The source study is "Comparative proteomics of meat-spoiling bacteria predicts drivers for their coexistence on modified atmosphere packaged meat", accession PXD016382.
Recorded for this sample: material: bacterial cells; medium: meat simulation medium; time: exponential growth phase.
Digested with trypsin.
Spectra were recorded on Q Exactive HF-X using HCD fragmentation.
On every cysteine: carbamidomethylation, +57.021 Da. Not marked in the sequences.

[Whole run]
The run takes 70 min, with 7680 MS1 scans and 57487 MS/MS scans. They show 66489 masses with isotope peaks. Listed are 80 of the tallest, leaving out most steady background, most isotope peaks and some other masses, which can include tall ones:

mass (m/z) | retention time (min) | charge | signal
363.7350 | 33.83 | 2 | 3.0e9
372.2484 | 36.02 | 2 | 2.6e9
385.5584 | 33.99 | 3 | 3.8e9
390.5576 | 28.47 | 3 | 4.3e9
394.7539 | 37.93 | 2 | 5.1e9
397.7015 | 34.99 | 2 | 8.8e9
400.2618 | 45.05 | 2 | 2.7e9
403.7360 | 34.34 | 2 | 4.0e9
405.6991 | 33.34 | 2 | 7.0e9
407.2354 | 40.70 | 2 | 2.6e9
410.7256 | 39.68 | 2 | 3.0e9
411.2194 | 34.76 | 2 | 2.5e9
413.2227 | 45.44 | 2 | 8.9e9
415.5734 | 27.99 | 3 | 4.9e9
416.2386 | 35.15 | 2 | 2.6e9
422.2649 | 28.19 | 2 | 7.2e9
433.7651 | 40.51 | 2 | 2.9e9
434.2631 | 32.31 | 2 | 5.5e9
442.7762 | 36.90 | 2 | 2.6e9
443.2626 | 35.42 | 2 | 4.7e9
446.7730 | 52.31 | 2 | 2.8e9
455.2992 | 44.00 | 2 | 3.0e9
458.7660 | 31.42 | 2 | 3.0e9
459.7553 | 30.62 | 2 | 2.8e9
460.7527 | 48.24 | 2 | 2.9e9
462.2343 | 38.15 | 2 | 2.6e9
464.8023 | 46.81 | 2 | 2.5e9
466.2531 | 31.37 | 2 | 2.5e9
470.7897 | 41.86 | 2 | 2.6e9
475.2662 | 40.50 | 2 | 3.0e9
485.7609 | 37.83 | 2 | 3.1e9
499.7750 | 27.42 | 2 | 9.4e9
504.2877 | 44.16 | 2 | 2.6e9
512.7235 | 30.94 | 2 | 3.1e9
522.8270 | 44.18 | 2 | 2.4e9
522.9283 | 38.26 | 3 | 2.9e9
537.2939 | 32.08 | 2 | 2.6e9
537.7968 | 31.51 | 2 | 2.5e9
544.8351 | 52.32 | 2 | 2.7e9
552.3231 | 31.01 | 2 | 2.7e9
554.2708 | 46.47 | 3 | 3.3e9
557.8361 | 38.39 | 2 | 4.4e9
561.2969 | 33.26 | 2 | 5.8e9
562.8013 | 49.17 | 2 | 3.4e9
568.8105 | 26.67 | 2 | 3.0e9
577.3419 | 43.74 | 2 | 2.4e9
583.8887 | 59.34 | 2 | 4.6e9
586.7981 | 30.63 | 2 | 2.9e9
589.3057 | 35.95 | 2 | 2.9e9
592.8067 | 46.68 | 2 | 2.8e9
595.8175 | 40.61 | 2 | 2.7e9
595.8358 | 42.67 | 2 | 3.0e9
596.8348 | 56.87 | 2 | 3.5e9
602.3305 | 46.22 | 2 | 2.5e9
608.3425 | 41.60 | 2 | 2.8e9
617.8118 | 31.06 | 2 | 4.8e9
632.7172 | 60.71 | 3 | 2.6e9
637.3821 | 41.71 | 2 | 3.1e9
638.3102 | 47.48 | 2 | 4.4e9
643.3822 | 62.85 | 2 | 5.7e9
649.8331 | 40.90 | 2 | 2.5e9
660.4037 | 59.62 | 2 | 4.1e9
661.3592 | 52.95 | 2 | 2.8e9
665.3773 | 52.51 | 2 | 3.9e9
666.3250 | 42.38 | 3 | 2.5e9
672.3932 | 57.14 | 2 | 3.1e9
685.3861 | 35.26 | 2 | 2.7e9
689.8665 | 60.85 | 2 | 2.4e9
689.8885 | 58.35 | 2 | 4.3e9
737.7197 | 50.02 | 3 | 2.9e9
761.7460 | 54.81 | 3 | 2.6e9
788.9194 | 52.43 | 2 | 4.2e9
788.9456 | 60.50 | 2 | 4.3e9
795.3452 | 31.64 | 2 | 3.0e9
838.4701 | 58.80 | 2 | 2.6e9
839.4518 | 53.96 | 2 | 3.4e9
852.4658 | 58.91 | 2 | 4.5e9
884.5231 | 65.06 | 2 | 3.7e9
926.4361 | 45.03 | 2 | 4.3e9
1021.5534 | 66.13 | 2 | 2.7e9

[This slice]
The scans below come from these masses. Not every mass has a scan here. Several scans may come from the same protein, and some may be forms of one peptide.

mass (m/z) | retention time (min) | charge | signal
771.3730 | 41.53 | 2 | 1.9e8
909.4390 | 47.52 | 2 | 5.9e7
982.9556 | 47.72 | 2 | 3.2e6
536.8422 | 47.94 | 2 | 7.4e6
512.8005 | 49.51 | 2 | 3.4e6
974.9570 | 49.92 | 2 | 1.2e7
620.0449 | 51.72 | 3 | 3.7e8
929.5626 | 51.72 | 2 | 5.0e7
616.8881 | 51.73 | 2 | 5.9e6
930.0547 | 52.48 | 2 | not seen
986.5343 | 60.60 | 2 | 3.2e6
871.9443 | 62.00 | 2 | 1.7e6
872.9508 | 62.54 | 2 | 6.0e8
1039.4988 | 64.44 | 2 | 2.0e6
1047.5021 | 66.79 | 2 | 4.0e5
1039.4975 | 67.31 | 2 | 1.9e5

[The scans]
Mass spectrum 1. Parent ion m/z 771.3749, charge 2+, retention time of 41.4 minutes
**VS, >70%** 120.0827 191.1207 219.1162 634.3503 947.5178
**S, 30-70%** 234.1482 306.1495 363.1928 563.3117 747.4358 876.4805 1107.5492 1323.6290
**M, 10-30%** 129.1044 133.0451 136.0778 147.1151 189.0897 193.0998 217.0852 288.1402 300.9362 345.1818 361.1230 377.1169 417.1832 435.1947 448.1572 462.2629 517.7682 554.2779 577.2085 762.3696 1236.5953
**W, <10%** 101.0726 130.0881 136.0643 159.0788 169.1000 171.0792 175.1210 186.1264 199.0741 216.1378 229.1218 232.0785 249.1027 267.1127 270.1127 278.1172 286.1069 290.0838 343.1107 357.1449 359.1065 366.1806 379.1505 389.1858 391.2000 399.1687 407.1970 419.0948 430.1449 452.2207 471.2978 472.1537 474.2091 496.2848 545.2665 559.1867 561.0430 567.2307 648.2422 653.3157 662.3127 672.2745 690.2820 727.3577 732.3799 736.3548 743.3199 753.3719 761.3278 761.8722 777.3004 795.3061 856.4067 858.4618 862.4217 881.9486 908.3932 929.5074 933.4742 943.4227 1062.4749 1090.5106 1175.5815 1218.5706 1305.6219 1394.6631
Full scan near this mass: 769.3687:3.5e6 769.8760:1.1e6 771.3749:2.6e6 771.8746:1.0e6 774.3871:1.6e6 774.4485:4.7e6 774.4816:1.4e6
Matched peaks: y1 +K = 147.1151, y2 +S = 234.1482, y3 +E = 363.1928, y4 +V = 462.2629, y5 +T = 563.3117, y6 +A = 634.3503, y7 +I = 747.4358, y8 +E = 876.4805, y9 +A = 947.5178, y10 +C = 1107.5492, y10^2 = 554.2779, y11 +E = 1236.5953, y12 +S = 1323.6290, y12^2 = 662.3127, y13 +A = 1394.6631, b2 +FA = 219.1162, b3 +S = 306.1495, b4 +E = 435.1947, b7 +CAE = 795.3061, b8 +I = 908.3932, y1-H2O = 129.1044, y1-NH3 = 130.0881, y2-H2O = 216.1378, y3-H2O = 345.1818, y8-H2O = 858.4618, y9-H2O = 929.5074, y12-H2O = 1305.6219, y12-H2O^2 = 653.3157, b3-H2O = 288.1402, b4-H2O = 417.1832, b7-H2O = 777.3004, b10-H2O = 1062.4749, a2 = 191.1207, a4 = 407.1970, parent-H2O^2 = 762.3696, AS internal = 159.0788, SE-CO internal = 189.0897, SE-H2O internal = 199.0741, SE internal = 217.0852, VE internal = 229.1218, CA internal = 232.0785, EC internal = 290.0838, ECA-H2O internal = 343.1107, SEC-H2O internal = 359.1065, ECA internal = 361.1230, SEC internal = 377.1169, ASEC internal = 448.1572, CAEI internal = 474.2091, imm. F = 120.0827, imm. C(cam) = 133.0451
Sequence: FASECAEIATVESK
Confidence: 0.99
Other possibilities: -
From: Translation initiation factor IF-3 (infC, A0A291KE11)

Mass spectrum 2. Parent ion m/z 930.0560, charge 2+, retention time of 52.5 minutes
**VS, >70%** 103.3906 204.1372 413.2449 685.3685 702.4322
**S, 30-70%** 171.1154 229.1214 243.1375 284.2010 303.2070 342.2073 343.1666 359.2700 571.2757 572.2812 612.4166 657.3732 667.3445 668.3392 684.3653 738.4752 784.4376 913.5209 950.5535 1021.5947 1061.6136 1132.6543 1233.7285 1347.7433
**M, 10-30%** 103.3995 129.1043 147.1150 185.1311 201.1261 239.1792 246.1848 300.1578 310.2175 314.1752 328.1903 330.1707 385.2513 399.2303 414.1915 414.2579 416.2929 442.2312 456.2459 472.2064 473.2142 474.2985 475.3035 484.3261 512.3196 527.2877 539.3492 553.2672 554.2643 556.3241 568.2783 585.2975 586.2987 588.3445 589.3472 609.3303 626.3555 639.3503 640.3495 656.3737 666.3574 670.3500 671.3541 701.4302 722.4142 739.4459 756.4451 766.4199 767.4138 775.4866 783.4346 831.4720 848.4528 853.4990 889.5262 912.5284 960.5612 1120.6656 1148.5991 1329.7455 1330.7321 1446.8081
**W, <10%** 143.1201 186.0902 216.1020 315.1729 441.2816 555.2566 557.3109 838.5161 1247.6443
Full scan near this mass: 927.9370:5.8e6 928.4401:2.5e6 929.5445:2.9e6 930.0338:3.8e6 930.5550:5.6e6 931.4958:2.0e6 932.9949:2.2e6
Matched peaks: y7 = 738.4752, y8 +N[Deamidated] = 853.4990, y9 +P = 950.5535, y10 +A = 1021.5947, y11 +V = 1120.6656, b2 +AN = 186.0902, b5 +LDL = 527.2877, b6 +V = 626.3555, b7 +L = 739.4459, b8 +V = 838.5161, b6-NH3 = 609.3303, b7-NH3 = 722.4142
Sequence: ANLDLVLVAPN[Deamidated]AKPPVAR
Confidence: 0.90
Other possibilities: -
From: Translation initiation factor IF-3 (infC, A0A291KE11)

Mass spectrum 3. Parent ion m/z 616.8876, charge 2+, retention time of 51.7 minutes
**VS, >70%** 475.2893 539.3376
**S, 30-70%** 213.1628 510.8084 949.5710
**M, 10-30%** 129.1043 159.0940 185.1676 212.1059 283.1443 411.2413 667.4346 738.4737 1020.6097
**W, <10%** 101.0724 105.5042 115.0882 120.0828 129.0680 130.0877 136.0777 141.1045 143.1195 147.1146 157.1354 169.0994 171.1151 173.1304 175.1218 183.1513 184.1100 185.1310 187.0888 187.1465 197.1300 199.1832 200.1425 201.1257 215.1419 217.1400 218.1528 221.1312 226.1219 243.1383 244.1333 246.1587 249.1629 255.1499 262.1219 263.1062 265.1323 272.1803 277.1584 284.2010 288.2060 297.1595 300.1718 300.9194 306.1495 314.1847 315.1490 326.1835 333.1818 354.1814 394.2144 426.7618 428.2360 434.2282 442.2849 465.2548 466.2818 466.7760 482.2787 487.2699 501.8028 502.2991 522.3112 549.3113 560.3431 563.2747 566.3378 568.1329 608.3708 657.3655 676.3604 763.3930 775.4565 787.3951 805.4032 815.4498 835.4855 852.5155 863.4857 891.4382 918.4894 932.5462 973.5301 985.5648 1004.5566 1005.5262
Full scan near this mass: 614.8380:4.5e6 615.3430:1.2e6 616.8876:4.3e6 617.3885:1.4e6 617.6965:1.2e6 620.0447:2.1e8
Matched peaks: y1 +R = 175.1218, y2 +A = 246.1587, y4 +PV = 442.2849, y5 +P = 539.3376, y6 +K = 667.4346, y7 +A = 738.4737, y8 +N = 852.5155, y8^2 = 426.7618, y9 +P = 949.5710, y9^2 = 475.2893, y10 +A = 1020.6097, y10^2 = 510.8084, y11^2 +V = 560.3431, b2 +LV = 213.1628, b3 +A = 284.2010, b6 +PNA = 566.3378, y5-NH3 = 522.3112, y8-NH3 = 835.4855, y9-NH3 = 932.5462, y9-NH3^2 = 466.7760, y10-NH3^2 = 502.2991, b6-NH3 = 549.3113, a2 = 185.1676, parent-NH3^2 = 608.3708, AP-CO internal = 141.1045, VA-CO internal = 143.1195, AP internal = 169.0994, VA internal = 171.1151, PN-CO internal = 184.1100, PV internal = 197.1300, AK internal = 200.1425, PN internal = 212.1059, APN internal = 283.1443, NAK internal = 314.1847, APNA internal = 354.1814, PNAK internal = 411.2413
Sequence: LVAPNAKPPVAR
Confidence: 0.99
Other possibilities: -
From: Translation initiation factor IF-3 (infC, A0A291KE11)

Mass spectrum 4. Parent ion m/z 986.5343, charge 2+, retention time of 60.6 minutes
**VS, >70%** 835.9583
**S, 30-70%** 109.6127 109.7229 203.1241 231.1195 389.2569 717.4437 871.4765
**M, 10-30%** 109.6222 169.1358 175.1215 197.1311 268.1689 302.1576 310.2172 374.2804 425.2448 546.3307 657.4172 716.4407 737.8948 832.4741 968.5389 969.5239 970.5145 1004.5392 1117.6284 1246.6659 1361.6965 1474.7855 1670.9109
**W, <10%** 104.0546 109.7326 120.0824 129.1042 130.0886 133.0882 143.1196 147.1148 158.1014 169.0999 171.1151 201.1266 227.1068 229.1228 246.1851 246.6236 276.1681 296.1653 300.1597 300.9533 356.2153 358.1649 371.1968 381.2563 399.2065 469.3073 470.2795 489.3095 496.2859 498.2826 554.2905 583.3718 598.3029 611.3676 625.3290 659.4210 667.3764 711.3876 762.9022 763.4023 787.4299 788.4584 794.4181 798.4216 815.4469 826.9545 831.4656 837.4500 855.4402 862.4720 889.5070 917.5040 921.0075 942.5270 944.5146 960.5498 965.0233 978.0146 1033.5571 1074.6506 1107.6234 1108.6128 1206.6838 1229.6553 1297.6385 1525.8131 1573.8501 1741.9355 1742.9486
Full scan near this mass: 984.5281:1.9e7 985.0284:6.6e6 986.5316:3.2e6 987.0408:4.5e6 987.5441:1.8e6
Matched peaks: y1 +K = 147.1148, y2 +V = 246.1851, y3 +K = 374.2804, y4 +D = 489.3095, y5 +G = 546.3307, y6 +L = 659.4210, y7 +E = 788.4584, y8 +E = 917.5040, y9 +S = 1004.5392, y10 +I = 1117.6284, y11 +E = 1246.6659, y12 +D = 1361.6965, y13 +L = 1474.7855, y13^2 = 737.8948, y14 +V = 1573.8501, y14^2 = 787.4299, y15 +P = 1670.9109, y15^2 = 835.9583, y16 +A = 1741.9355, y16^2 = 871.4765, y17^2 +V = 921.0075, b2 +MV = 231.1195, b3 +A = 302.1576, b4 +P = 399.2065, b5 +V = 498.2826, b6 +L = 611.3676, b8 +DE = 855.4402, y1-H2O = 129.1042, y1-NH3 = 130.0886, y11-NH3 = 1229.6553, y15-H2O^2 = 826.9545, y16-H2O^2 = 862.4720, a2 = 203.1241, a6 = 583.3718, parent-NH3^2 = 978.0146, VA-CO internal = 143.1196, AP internal = 169.0999, PV-CO internal = 169.1358, VA internal = 171.1151, PV internal = 197.1311, IS internal = 201.1266, LD internal = 229.1228, VAP internal = 268.1689, ELG internal = 300.1597, PVL internal = 310.2172, LDE internal = 358.1649, APVL internal = 381.2563, PVLD internal = 425.2448, PVLDE internal = 554.2905, PVLDEI internal = 667.3764, imm. M = 104.0546, y16 isotope = 1742.9486
Sequence: MVAPVLDEISEELGDKVK
Confidence: 0.99
Other possibilities: -
From: Thioredoxin (trxA, A0A1D2K295)

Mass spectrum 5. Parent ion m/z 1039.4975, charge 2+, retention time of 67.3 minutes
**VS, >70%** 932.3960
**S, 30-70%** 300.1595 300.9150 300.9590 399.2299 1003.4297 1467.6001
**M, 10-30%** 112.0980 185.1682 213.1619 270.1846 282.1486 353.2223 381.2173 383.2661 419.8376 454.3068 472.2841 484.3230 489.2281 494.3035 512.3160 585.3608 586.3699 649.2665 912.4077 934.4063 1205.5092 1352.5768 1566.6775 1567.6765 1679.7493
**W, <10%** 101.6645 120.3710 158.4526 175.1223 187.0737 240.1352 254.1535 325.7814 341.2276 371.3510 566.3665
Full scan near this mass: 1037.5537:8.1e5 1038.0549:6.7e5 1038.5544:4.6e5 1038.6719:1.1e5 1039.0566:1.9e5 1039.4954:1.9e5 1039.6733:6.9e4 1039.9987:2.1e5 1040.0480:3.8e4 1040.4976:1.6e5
Matched peaks: y1 +R = 175.1223, y4 +GPC = 489.2281, y5 +C = 649.2665, y7 +PW = 932.3960, y8 +A = 1003.4297, y9 +W[Oxidation] = 1205.5092, y10 +F = 1352.5768, y11 +D = 1467.6001, y12 +V = 1566.6775, y13 +L = 1679.7493, b2 +EG = 187.0737, b3 +L = 300.1595, b4 +V = 399.2299, b5 +L = 512.3160, b3-H2O = 282.1486, b4-H2O = 381.2173, b5-H2O = 494.3035, LV-CO internal = 185.1682, LV internal = 213.1619, GLV internal = 270.1846, GLVL internal = 383.2661, y12 isotope = 1567.6765
Sequence: EGLVLVDFW[Oxidation]APWCGPCR
Confidence: 0.90
Other possibilities: -
From: Thioredoxin (trxA, A0A1D2K295)

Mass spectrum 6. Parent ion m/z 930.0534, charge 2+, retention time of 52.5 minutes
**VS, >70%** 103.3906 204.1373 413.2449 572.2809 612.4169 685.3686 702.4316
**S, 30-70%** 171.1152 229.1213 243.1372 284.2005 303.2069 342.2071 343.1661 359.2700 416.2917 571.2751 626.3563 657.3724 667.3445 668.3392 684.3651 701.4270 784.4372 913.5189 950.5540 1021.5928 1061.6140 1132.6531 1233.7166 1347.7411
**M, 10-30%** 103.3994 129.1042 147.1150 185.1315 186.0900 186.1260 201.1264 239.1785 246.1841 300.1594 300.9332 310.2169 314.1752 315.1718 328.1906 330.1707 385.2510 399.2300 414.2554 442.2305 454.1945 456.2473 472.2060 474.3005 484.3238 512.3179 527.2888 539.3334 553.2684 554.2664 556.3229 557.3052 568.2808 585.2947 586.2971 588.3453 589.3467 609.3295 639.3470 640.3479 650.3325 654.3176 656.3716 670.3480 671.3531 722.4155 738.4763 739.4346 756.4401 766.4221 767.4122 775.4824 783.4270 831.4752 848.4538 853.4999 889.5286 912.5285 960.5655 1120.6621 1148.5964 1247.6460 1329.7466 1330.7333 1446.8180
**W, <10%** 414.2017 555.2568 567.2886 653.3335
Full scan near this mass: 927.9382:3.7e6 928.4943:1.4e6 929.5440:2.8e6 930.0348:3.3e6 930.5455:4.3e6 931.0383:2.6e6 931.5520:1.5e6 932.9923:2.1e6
The same precursor as scan 2 and at about the same time. Recurring here: scan 2's b5, b6, b7, y7, y8, y9, y10 and y11.
Matched peaks: y5 = 539.3334, y7 +AK = 738.4763, y8 +N[Deamidated] = 853.4999, y9 +P = 950.5540, y10 +A = 1021.5928, y11 +V = 1120.6621, b2 +AN = 186.0900, b4 +LD = 414.2017, b5 +L = 527.2888, b6 +V = 626.3563, b7 +L = 739.4346, b6-NH3 = 609.3295, b7-NH3 = 722.4155
Sequence: ANLDLVLVAPN[Deamidated]AKPPVAR
Confidence: 0.90
Other possibilities: -
From: Translation initiation factor IF-3 (infC, A0A291KE11)

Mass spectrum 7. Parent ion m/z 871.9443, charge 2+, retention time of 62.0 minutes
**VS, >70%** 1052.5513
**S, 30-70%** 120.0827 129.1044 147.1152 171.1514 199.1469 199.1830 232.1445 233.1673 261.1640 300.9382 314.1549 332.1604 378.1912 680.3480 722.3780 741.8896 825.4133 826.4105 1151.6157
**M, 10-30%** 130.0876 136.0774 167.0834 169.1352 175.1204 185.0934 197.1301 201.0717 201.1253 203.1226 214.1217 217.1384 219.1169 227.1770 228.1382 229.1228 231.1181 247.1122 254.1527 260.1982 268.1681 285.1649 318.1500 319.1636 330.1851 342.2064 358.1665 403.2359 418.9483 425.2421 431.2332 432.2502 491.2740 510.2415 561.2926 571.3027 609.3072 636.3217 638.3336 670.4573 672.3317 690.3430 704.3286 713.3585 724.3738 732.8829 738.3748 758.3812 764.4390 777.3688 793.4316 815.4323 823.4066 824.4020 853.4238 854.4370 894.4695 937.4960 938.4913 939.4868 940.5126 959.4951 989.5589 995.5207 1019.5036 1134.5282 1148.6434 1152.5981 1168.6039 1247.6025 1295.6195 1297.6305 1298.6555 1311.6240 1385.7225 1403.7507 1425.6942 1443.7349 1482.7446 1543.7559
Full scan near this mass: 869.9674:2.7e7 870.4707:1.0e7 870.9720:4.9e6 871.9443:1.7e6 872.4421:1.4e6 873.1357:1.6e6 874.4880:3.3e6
Matched peaks: none made
Sequence: unknown

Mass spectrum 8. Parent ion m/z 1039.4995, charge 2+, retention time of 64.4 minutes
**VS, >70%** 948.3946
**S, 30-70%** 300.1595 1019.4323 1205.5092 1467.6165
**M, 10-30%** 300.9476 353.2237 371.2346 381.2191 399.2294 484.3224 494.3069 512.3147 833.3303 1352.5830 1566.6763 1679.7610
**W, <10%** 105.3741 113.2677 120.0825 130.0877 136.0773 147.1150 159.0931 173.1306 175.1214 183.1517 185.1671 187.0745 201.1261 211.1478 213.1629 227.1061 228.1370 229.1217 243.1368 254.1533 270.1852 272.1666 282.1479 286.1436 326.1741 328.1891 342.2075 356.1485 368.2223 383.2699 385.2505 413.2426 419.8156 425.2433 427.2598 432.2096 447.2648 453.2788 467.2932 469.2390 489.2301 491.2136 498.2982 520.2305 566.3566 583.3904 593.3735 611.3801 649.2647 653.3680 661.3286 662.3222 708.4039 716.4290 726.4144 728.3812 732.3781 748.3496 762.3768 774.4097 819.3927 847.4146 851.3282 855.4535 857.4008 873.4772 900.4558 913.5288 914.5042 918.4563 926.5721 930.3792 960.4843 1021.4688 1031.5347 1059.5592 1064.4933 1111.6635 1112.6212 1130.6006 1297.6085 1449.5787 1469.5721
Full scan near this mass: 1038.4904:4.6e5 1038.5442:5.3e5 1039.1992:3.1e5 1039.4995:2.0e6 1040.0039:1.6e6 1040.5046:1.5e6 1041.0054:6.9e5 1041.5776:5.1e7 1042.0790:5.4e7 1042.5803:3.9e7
Same precursor as scan 5, but 3 min earlier. A modification may sit on another residue here, which would move the fragments between the two sites. Shared peaks include that scan's y1, y4, y5, y9, y10, y11, y12 and y13.
Matched peaks: y1 +R = 175.1214, y3 +PC = 432.2096, y4 +G = 489.2301, y5 +C = 649.2647, y6 +W[Oxidation] = 851.3282, y7 +P = 948.3946, y8 +A = 1019.4323, y9 +W = 1205.5092, y10 +F = 1352.5830, y11 +D = 1467.6165, y12 +V = 1566.6763, y13 +L = 1679.7610, b2 +EG = 187.0745, b3 +L = 300.1595, b4 +V = 399.2294, b5 +L = 512.3147, b6 +V = 611.3801, b7 +D = 726.4144, b8 +F = 873.4772, b9 +W = 1059.5592, b10 +A = 1130.6006, b3-H2O = 282.1479, b4-H2O = 381.2191, b5-H2O = 494.3069, b6-H2O = 593.3735, b7-H2O = 708.4039, a3 = 272.1666, a4 = 371.2346, a5 = 484.3224, a6 = 583.3904, LV-CO internal = 185.1671, LV internal = 213.1629, GLV internal = 270.1852, LVD internal = 328.1891, GLVL internal = 383.2699, VLVD internal = 427.2598, imm. F = 120.0825, imm. W = 159.0931
Sequence: EGLVLVDFWAPW[Oxidation]CGPCR
Confidence: 0.75
Other possibilities: -
From: Thioredoxin (trxA, A0A1D2K295), if the peptide is right

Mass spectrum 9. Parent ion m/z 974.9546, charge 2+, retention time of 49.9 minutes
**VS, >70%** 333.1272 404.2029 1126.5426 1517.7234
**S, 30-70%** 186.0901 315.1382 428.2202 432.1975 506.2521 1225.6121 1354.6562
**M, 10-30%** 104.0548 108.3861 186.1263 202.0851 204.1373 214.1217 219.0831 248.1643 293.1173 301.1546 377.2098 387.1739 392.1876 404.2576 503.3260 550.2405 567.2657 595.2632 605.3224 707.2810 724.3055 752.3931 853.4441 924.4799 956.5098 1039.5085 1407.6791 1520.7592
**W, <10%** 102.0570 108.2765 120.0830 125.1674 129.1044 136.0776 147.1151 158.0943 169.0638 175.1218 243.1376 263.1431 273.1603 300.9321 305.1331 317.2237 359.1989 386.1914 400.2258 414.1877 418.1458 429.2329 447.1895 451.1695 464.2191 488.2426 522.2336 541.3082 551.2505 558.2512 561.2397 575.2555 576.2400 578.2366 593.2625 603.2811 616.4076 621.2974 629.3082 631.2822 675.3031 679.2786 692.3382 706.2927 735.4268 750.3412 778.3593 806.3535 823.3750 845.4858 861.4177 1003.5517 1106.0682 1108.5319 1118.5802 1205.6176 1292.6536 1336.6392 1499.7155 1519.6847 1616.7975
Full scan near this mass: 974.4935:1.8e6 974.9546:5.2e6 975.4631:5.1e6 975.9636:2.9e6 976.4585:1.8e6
Matched peaks: y1 +K = 147.1151, y2 +T = 248.1643, y3 +E = 377.2098, y4 +E = 506.2521, y5 +V = 605.3224, y6 +F = 752.3931, y7 +T = 853.4441, y8 +A = 924.4799, y9 +D = 1039.5085, y10 +S = 1126.5426, y11 +V = 1225.6121, y12 +E = 1354.6562, y13 +Y = 1517.7234, y14 +V = 1616.7975, b2 +MS = 219.0831, b3 +N = 333.1272, b4 +V = 432.1975, b5 +Y = 595.2632, b6 +E = 724.3055, b7 +V = 823.3750, y1-H2O = 129.1044, y3-H2O = 359.1989, y4-H2O = 488.2426, y10-H2O = 1108.5319, y12-H2O = 1336.6392, y13-H2O = 1499.7155, b4-H2O = 414.1877, b5-NH3 = 578.2366, b6-H2O = 706.2927, b6-NH3 = 707.2810, b7-NH3 = 806.3535, a3 = 305.1331, a4 = 404.2029, a5 = 567.2657, NV-CO internal = 186.1263, SN internal = 202.0851, NV internal = 214.1217, VY internal = 263.1431, YE internal = 293.1173, SNV internal = 301.1546, VYE internal = 392.1876, SNVY internal = 464.2191, imm. E = 102.0570, imm. M = 104.0548, imm. F = 120.0830, imm. Y = 136.0776
Sequence: MSNVYEVSDATFVEETK
Confidence: 0.90
Other possibilities: -
From: Thioredoxin (trxA, A0A1D2K295)
Looks chimeric with: NAEIIDSSDSANDIVSIGK/2 at m/z 974.49, with b2 = 186.0901, y2 = 204.1373, y3 = 317.2237, y4 = 404.2576, b4 = 428.2202, y5 = 503.3260, b5 = 541.3082, y6 = 616.4076, y8 = 845.4858, y10 = 1003.5517, y11 = 1118.5802, y12 = 1205.6176, y13 = 1292.6536, y14 = 1407.6791, y15 = 1520.7592

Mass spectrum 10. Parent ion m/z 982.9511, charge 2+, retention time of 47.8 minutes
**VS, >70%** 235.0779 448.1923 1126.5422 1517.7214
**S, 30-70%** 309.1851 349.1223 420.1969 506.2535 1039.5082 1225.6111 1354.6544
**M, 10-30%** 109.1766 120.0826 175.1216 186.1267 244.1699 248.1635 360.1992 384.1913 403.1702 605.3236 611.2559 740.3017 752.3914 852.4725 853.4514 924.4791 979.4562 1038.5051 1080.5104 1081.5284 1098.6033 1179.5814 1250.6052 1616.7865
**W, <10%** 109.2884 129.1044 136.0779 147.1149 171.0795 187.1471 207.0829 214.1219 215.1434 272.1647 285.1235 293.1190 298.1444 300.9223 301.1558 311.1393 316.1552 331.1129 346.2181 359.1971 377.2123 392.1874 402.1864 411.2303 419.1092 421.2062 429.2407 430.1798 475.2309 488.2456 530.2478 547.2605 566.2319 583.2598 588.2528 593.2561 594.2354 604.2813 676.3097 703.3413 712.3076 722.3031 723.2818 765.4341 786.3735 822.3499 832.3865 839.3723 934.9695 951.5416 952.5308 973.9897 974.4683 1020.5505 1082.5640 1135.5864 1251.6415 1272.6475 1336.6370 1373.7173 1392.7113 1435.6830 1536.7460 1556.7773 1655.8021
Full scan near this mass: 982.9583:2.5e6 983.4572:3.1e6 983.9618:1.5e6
Compared with scan 9, the neutral mass is about 15.99 Da heavier. Shared peaks include that scan's y6, y8, y9, y10, y11, y12, y13 and y14. Shifted by that mass: scan 9's b2 to 235.0779, b3 to 349.1223, b4 to 448.1923, b5 to 611.2559, b6 to 740.3017.
Matched peaks: y1 +K = 147.1149, y2 +T = 248.1635, y3 +E = 377.2123, y4 +E = 506.2535, y5 +V = 605.3236, y6 +F = 752.3914, y8 +AT = 924.4791, y9 +D = 1039.5082, y10 +S = 1126.5422, y11 +V = 1225.6111, y12 +E = 1354.6544, y13 +Y = 1517.7214, y14 +V = 1616.7865, b2 +M[Oxidation]S = 235.0779, b3 +N = 349.1223, b4 +V = 448.1923, b5 +Y = 611.2559, b6 +E = 740.3017, b7 +V = 839.3723, y1-H2O = 129.1044, y3-H2O = 359.1971, y4-H2O = 488.2456, y12-H2O = 1336.6370, b2-CH4SO = 171.0795, b3-CH4SO = 285.1235, b3-H2O = 331.1129, b4-CH4SO = 384.1913, b4-H2O = 430.1798, b5-CH4SO = 547.2605, b5-NH3 = 594.2354, b6-NH3 = 723.2818, b7-NH3 = 822.3499, a2 = 207.0829, a4 = 420.1969, a5 = 583.2598, a6 = 712.3076, NV-CO internal = 186.1267, NV internal = 214.1219, YE internal = 293.1190, EVS-H2O internal = 298.1444, SNV internal = 301.1558, EVS internal = 316.1552, VYE internal = 392.1874, imm. F = 120.0826, imm. Y = 136.0779
Sequence: M[Oxidation]SNVYEVSDATFVEETK
Confidence: 0.90
Other possibilities: -
From: Thioredoxin (trxA, A0A1D2K295)

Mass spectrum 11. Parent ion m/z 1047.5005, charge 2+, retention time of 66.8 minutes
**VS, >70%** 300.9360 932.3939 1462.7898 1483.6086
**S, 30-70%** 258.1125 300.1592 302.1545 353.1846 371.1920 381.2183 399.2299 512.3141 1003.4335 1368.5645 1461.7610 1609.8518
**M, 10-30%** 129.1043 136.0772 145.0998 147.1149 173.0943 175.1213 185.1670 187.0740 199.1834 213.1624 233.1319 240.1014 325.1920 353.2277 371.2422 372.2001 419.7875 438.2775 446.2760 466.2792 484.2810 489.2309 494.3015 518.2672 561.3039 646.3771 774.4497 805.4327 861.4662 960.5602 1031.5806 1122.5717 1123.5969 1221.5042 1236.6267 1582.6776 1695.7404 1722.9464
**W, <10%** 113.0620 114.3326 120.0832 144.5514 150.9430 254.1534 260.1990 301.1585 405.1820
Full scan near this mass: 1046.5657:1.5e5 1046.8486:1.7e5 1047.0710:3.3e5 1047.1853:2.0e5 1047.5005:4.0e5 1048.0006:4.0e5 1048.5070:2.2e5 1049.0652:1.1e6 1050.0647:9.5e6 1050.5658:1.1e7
Compared with scan 5, the neutral mass is about 16.01 Da heavier. The peaks in common include scan 5's b2, b3, b4, b5, y1, y4, y7 and y8. Shifted by that mass: scan 5's y9 to 1221.5042, y10 to 1368.5645, y11 to 1483.6086, y12 to 1582.6776.
Matched peaks: y1 +R = 175.1213, y4 +GPC = 489.2309, y7 +PWC = 932.3939, y8 +A = 1003.4335, y9 +W[Dioxidation] = 1221.5042, y10 +F = 1368.5645, y11 +D = 1483.6086, y12 +V = 1582.6776, b2 +EG = 187.0740, b3 +L = 300.1592, b4 +V = 399.2299, b5 +L = 512.3141, b4-H2O = 381.2183, b5-H2O = 494.3015, imm. F = 120.0832
Sequence: EGLVLVDFW[Dioxidation]APWCGPCR
Confidence: 0.90
Other possibilities: -
From: Thioredoxin (trxA, A0A1D2K295)

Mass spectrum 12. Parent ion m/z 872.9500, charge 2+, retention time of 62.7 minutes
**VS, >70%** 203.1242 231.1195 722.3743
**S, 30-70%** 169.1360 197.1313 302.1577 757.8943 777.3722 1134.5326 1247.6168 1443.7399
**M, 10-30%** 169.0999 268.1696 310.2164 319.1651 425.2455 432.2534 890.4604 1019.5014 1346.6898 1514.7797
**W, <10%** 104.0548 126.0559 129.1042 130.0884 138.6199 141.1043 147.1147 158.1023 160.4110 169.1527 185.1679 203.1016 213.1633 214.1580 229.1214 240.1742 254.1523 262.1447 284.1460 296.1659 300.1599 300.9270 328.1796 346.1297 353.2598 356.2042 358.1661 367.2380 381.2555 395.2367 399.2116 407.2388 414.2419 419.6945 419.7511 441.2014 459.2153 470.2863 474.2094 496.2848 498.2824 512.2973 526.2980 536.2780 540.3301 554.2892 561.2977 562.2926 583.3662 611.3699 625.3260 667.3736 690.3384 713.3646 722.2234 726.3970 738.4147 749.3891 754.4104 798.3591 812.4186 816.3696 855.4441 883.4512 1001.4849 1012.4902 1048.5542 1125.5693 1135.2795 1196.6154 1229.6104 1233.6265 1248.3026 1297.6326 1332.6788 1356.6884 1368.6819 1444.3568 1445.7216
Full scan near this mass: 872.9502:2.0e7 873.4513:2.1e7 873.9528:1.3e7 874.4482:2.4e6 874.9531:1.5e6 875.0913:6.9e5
Compared with scan 4, the neutral mass is about 227.17 Da lighter. Recurring here: scan 4's b2, b3, b4, b5, b6, b8 and y1. Moved by the same mass: scan 4's y4 to 262.1447 (y2 here), y5 to 319.1651 (y3 here), y6 to 432.2534 (y4 here), y7 to 561.2977 (y5 here), y8 to 690.3384 (y6 here).
Matched peaks: y1 +K = 147.1147, y2 +D = 262.1447, y3 +G = 319.1651, y4 +L = 432.2534, y5 +E = 561.2977, y6 +E = 690.3384, y7 +S = 777.3722, y8 +I = 890.4604, y9 +E = 1019.5014, y10 +D = 1134.5326, y11 +L = 1247.6168, y12 +V = 1346.6898, y13 +P = 1443.7399, y13^2 = 722.3743, y14 +A = 1514.7797, y14^2 = 757.8943, b2 +MV = 231.1195, b3 +A = 302.1577, b4 +P = 399.2116, b5 +V = 498.2824, b6 +L = 611.3699, b7 +D = 726.3970, b8 +E = 855.4441, y1-H2O = 129.1042, y1-NH3 = 130.0884, y4-H2O = 414.2419, y9-H2O = 1001.4849, y11-H2O = 1229.6104, y13-H2O^2 = 713.3646, b3-H2O = 284.1460, a2 = 203.1242, a5 = 470.2863, AP-CO internal = 141.1043, AP internal = 169.0999, PV-CO internal = 169.1360, VL-CO internal = 185.1679, PV internal = 197.1313, VL internal = 213.1633, LD internal = 229.1214, VAP internal = 268.1696, ELG internal = 300.1599, PVL internal = 310.2164, SEE internal = 346.1297, LDE internal = 358.1661, VAPV internal = 367.2380, APVL internal = 381.2555, PVLD internal = 425.2455, EISE internal = 459.2153, PVLDE internal = 554.2892, PVLDEI internal = 667.3736, imm. M = 104.0548
Sequence: MVAPVLDEISEELGDK
Confidence: 0.99
Other possibilities: -
From: Thioredoxin (trxA, A0A1D2K295)

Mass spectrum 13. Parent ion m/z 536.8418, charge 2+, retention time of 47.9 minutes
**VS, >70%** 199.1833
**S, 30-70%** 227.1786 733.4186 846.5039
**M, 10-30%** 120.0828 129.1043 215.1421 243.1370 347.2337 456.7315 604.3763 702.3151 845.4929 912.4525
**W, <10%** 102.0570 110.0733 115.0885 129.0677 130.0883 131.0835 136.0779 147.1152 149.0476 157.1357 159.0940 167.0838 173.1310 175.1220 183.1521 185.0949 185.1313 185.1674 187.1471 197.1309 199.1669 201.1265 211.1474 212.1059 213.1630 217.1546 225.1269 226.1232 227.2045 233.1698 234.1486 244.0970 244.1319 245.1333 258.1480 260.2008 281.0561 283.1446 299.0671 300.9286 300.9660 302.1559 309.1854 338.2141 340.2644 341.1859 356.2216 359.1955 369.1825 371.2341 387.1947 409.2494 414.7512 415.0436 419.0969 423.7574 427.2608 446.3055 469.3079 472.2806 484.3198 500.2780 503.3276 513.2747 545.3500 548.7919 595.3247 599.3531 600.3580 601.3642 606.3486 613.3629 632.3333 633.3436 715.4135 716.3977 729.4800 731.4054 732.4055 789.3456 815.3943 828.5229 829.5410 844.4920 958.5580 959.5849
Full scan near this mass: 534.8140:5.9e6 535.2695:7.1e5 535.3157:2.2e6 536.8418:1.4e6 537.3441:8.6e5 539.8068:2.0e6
Matched peaks: none made
Sequence: unknown

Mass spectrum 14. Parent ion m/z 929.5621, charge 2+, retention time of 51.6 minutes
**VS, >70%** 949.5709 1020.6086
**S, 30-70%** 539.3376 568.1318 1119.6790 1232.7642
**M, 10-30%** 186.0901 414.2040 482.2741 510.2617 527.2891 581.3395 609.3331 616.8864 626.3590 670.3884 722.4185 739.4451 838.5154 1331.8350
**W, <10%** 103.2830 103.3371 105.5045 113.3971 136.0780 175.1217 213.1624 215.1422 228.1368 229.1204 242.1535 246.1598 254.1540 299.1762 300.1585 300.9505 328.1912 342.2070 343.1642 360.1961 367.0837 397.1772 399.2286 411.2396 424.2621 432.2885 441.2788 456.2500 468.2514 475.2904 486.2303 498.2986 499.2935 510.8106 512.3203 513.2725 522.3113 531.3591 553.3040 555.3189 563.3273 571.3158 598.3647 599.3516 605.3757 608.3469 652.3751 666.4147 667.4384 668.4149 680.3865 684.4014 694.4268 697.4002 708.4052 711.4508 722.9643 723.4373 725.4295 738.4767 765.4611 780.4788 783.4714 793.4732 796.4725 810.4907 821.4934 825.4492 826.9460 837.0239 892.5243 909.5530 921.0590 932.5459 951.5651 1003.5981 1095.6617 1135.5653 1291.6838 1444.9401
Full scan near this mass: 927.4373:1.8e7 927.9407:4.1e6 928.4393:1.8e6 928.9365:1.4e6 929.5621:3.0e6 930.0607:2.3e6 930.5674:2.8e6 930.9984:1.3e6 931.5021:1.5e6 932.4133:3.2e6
Against scan 6, the neutral mass is about 0.98 Da lighter. Recurring here: scan 6's b2, b4, b5, b6, b7, y5 and y7. Shifted by that mass: scan 6's y9 to 949.5709, y10 to 1020.6086, y11 to 1119.6790.
Matched peaks: y1 +R = 175.1217, y2 +A = 246.1598, y5 +PPV = 539.3376, y6 +K = 667.4384, y7 +A = 738.4767, y9 +PN = 949.5709, y9^2 = 475.2904, y10 +A = 1020.6086, y10^2 = 510.8106, y11 +V = 1119.6790, y12 +L = 1232.7642, y12^2 = 616.8864, y13 +V = 1331.8350, y13^2 = 666.4147, y14^2 +L = 722.9643, y15^2 +D = 780.4788, y16^2 +L = 837.0239, b2 +AN = 186.0901, b3 +L = 299.1762, b4 +D = 414.2040, b5 +L = 527.2891, b6 +V = 626.3590, b7 +L = 739.4451, b8 +V = 838.5154, b9 +A = 909.5530, y5-NH3 = 522.3113, y9-NH3 = 932.5459, b4-NH3 = 397.1772, b5-NH3 = 510.2617, b6-H2O = 608.3469, b6-NH3 = 609.3331, b7-NH3 = 722.4185, b8-NH3 = 821.4934, b9-NH3 = 892.5243, a5 = 499.2935, a6 = 598.3647, a7 = 711.4508, LV internal = 213.1624, NL internal = 228.1368, LD internal = 229.1204, DLV internal = 328.1912, LDL internal = 342.2070, NLD internal = 343.1642, PNAK internal = 411.2396, LDLV internal = 441.2788, NLDL internal = 456.2500
Sequence: ANLDLVLVAPNAKPPVAR
Confidence: 0.99
Other possibilities: -
From: Translation initiation factor IF-3 (infC, A0A291KE11)

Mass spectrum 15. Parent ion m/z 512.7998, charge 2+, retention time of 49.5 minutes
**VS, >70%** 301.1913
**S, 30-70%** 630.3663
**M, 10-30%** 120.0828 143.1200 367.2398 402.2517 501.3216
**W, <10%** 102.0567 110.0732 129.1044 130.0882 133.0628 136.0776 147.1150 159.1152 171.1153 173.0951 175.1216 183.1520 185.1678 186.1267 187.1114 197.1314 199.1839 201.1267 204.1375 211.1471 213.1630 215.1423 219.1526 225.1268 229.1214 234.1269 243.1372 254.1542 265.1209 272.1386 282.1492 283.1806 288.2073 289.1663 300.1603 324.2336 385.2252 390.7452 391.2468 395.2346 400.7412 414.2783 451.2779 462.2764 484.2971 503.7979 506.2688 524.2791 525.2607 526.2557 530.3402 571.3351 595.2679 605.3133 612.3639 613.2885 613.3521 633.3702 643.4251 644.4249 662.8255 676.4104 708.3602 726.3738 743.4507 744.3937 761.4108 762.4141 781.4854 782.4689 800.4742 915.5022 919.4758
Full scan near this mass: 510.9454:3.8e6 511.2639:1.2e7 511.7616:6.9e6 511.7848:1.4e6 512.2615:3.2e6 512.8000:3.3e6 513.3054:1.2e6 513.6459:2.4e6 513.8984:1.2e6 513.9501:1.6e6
Matched peaks: y1 +R = 175.1216, y2 +N = 289.1663, y3 +L = 402.2517, y4 +V = 501.3216, y5 +E = 630.3663, y6 +L = 743.4507, y7 +G = 800.4742, y7^2 = 400.7412, b2 +[Glu->pyro-Glu]-EI = 225.1268, b3 +G = 282.1492, b4 +L = 395.2346, b5 +E = 524.2791, y2-NH3 = 272.1386, y3-NH3 = 385.2252, y4-NH3 = 484.2971, y7-H2O = 782.4689, b5-H2O = 506.2688, a2 = 197.1314, a3 = 254.1542, a4 = 367.2398, parent-H2O^2 = 503.7979, GLE internal = 300.1603, imm. E = 102.0567
Sequence: [Glu->pyro-Glu]-EIGLEVLNR
Confidence: 0.75
Other possibilities: -
From: Translation initiation factor IF-3 (infC, A0A291KE11), if the peptide is right

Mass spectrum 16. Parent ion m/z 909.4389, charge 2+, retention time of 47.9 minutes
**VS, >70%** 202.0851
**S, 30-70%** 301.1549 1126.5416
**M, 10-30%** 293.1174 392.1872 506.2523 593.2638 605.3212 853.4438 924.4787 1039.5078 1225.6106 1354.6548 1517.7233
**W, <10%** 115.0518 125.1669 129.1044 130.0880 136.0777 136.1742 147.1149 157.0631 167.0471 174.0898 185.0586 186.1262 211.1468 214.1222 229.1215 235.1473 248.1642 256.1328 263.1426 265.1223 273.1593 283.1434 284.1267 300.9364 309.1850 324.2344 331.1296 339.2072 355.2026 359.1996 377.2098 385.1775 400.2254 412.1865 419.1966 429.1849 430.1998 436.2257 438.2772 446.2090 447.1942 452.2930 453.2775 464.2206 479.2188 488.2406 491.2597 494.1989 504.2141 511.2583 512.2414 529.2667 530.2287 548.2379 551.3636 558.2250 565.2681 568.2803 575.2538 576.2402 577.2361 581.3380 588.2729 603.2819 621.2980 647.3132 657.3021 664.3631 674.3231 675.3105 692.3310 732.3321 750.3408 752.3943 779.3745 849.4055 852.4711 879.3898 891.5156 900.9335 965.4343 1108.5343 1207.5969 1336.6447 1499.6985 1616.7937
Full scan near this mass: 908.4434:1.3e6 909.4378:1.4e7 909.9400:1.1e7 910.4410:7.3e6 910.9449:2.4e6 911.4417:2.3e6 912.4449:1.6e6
Relative to scan 9, the neutral mass is about 131.03 Da lighter. The peaks in common include scan 9's y7, y8, y9, y10, y11, y12, y13 and y14. Shifted by that mass: scan 9's b5 to 464.2206 (b4 here), b6 to 593.2638 (b5 here), b7 to 692.3310 (b6 here).
Matched peaks: y1 +K = 147.1149, y2 +T = 248.1642, y3 +E = 377.2098, y4 +E = 506.2523, y5 +V = 605.3212, y6 +F = 752.3943, y7 +T = 853.4438, y8 +A = 924.4787, y9 +D = 1039.5078, y10 +S = 1126.5416, y11 +V = 1225.6106, y12 +E = 1354.6548, y13 +Y = 1517.7233, y14 +V = 1616.7937, b2 +SN = 202.0851, b3 +V = 301.1549, b4 +Y = 464.2206, b5 +E = 593.2638, b6 +V = 692.3310, b7 +S = 779.3745, b9 +DA = 965.4343, y1-H2O = 129.1044, y1-NH3 = 130.0880, y3-H2O = 359.1996, y4-H2O = 488.2406, y10-H2O = 1108.5343, y11-H2O = 1207.5969, y12-H2O = 1336.6447, y13-H2O = 1499.6985, b2-NH3 = 185.0586, b3-H2O = 283.1434, b3-NH3 = 284.1267, b4-H2O = 446.2090, b4-NH3 = 447.1942, b5-H2O = 575.2538, b5-NH3 = 576.2402, b6-H2O = 674.3231, b6-NH3 = 675.3105, a2 = 174.0898, a3 = 273.1593, a4 = 436.2257, a5 = 565.2681, parent-NH3^2 = 900.9335, NV-CO internal = 186.1262, NV internal = 214.1222, EV internal = 229.1215, VY-CO internal = 235.1473, VY internal = 263.1426, YE-CO internal = 265.1223, YE internal = 293.1174, VYE internal = 392.1872, YEVS internal = 479.2188, VYEV internal = 491.2597, imm. Y = 136.0777
Sequence: SNVYEVSDATFVEETK
Confidence: 0.99
Other possibilities: -
From: Thioredoxin (trxA, A0A1D2K295)

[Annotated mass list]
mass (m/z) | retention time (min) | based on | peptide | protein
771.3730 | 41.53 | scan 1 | FASECAEIATVESK | infC
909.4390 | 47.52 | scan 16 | SNVYEVSDATFVEETK | trxA
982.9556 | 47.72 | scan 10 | M[Oxidation]SNVYEVSDATFVEETK | trxA
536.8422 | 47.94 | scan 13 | unknown | -
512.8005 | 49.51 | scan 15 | [Glu->pyro-Glu]-EIGLEVLNR (uncertain) | infC, if the peptide is right
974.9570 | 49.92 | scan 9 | MSNVYEVSDATFVEETK | trxA
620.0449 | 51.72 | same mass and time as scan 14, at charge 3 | ANLDLVLVAPNAKPPVAR | infC
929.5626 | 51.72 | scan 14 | ANLDLVLVAPNAKPPVAR | infC
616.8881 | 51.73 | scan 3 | LVAPNAKPPVAR | infC
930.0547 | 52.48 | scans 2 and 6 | ANLDLVLVAPN[Deamidated]AKPPVAR | infC
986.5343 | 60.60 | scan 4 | MVAPVLDEISEELGDKVK | trxA
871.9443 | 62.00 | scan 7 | unknown | -
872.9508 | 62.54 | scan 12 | MVAPVLDEISEELGDK | trxA
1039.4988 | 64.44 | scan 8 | EGLVLVDFWAPW[Oxidation]CGPCR (uncertain) | trxA, if the peptide is right
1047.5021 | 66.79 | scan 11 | EGLVLVDFW[Dioxidation]APWCGPCR | trxA
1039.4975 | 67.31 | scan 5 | EGLVLVDFW[Oxidation]APWCGPCR | trxA

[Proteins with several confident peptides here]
- Scans 1, 2, 3, 6 and 14: 3 peptides of Translation initiation factor IF-3 (infC, A0A291KE11). These scans cover residues 65-82 and 164-177 of its 194 residues. Scan 15 may belong here too.
- Scans 4, 5, 9, 10, 11, 12 and 16: 5 peptides of Thioredoxin (trxA, A0A1D2K295). These scans cover residues 1-52 of its 105 residues. Scan 8 may belong here too.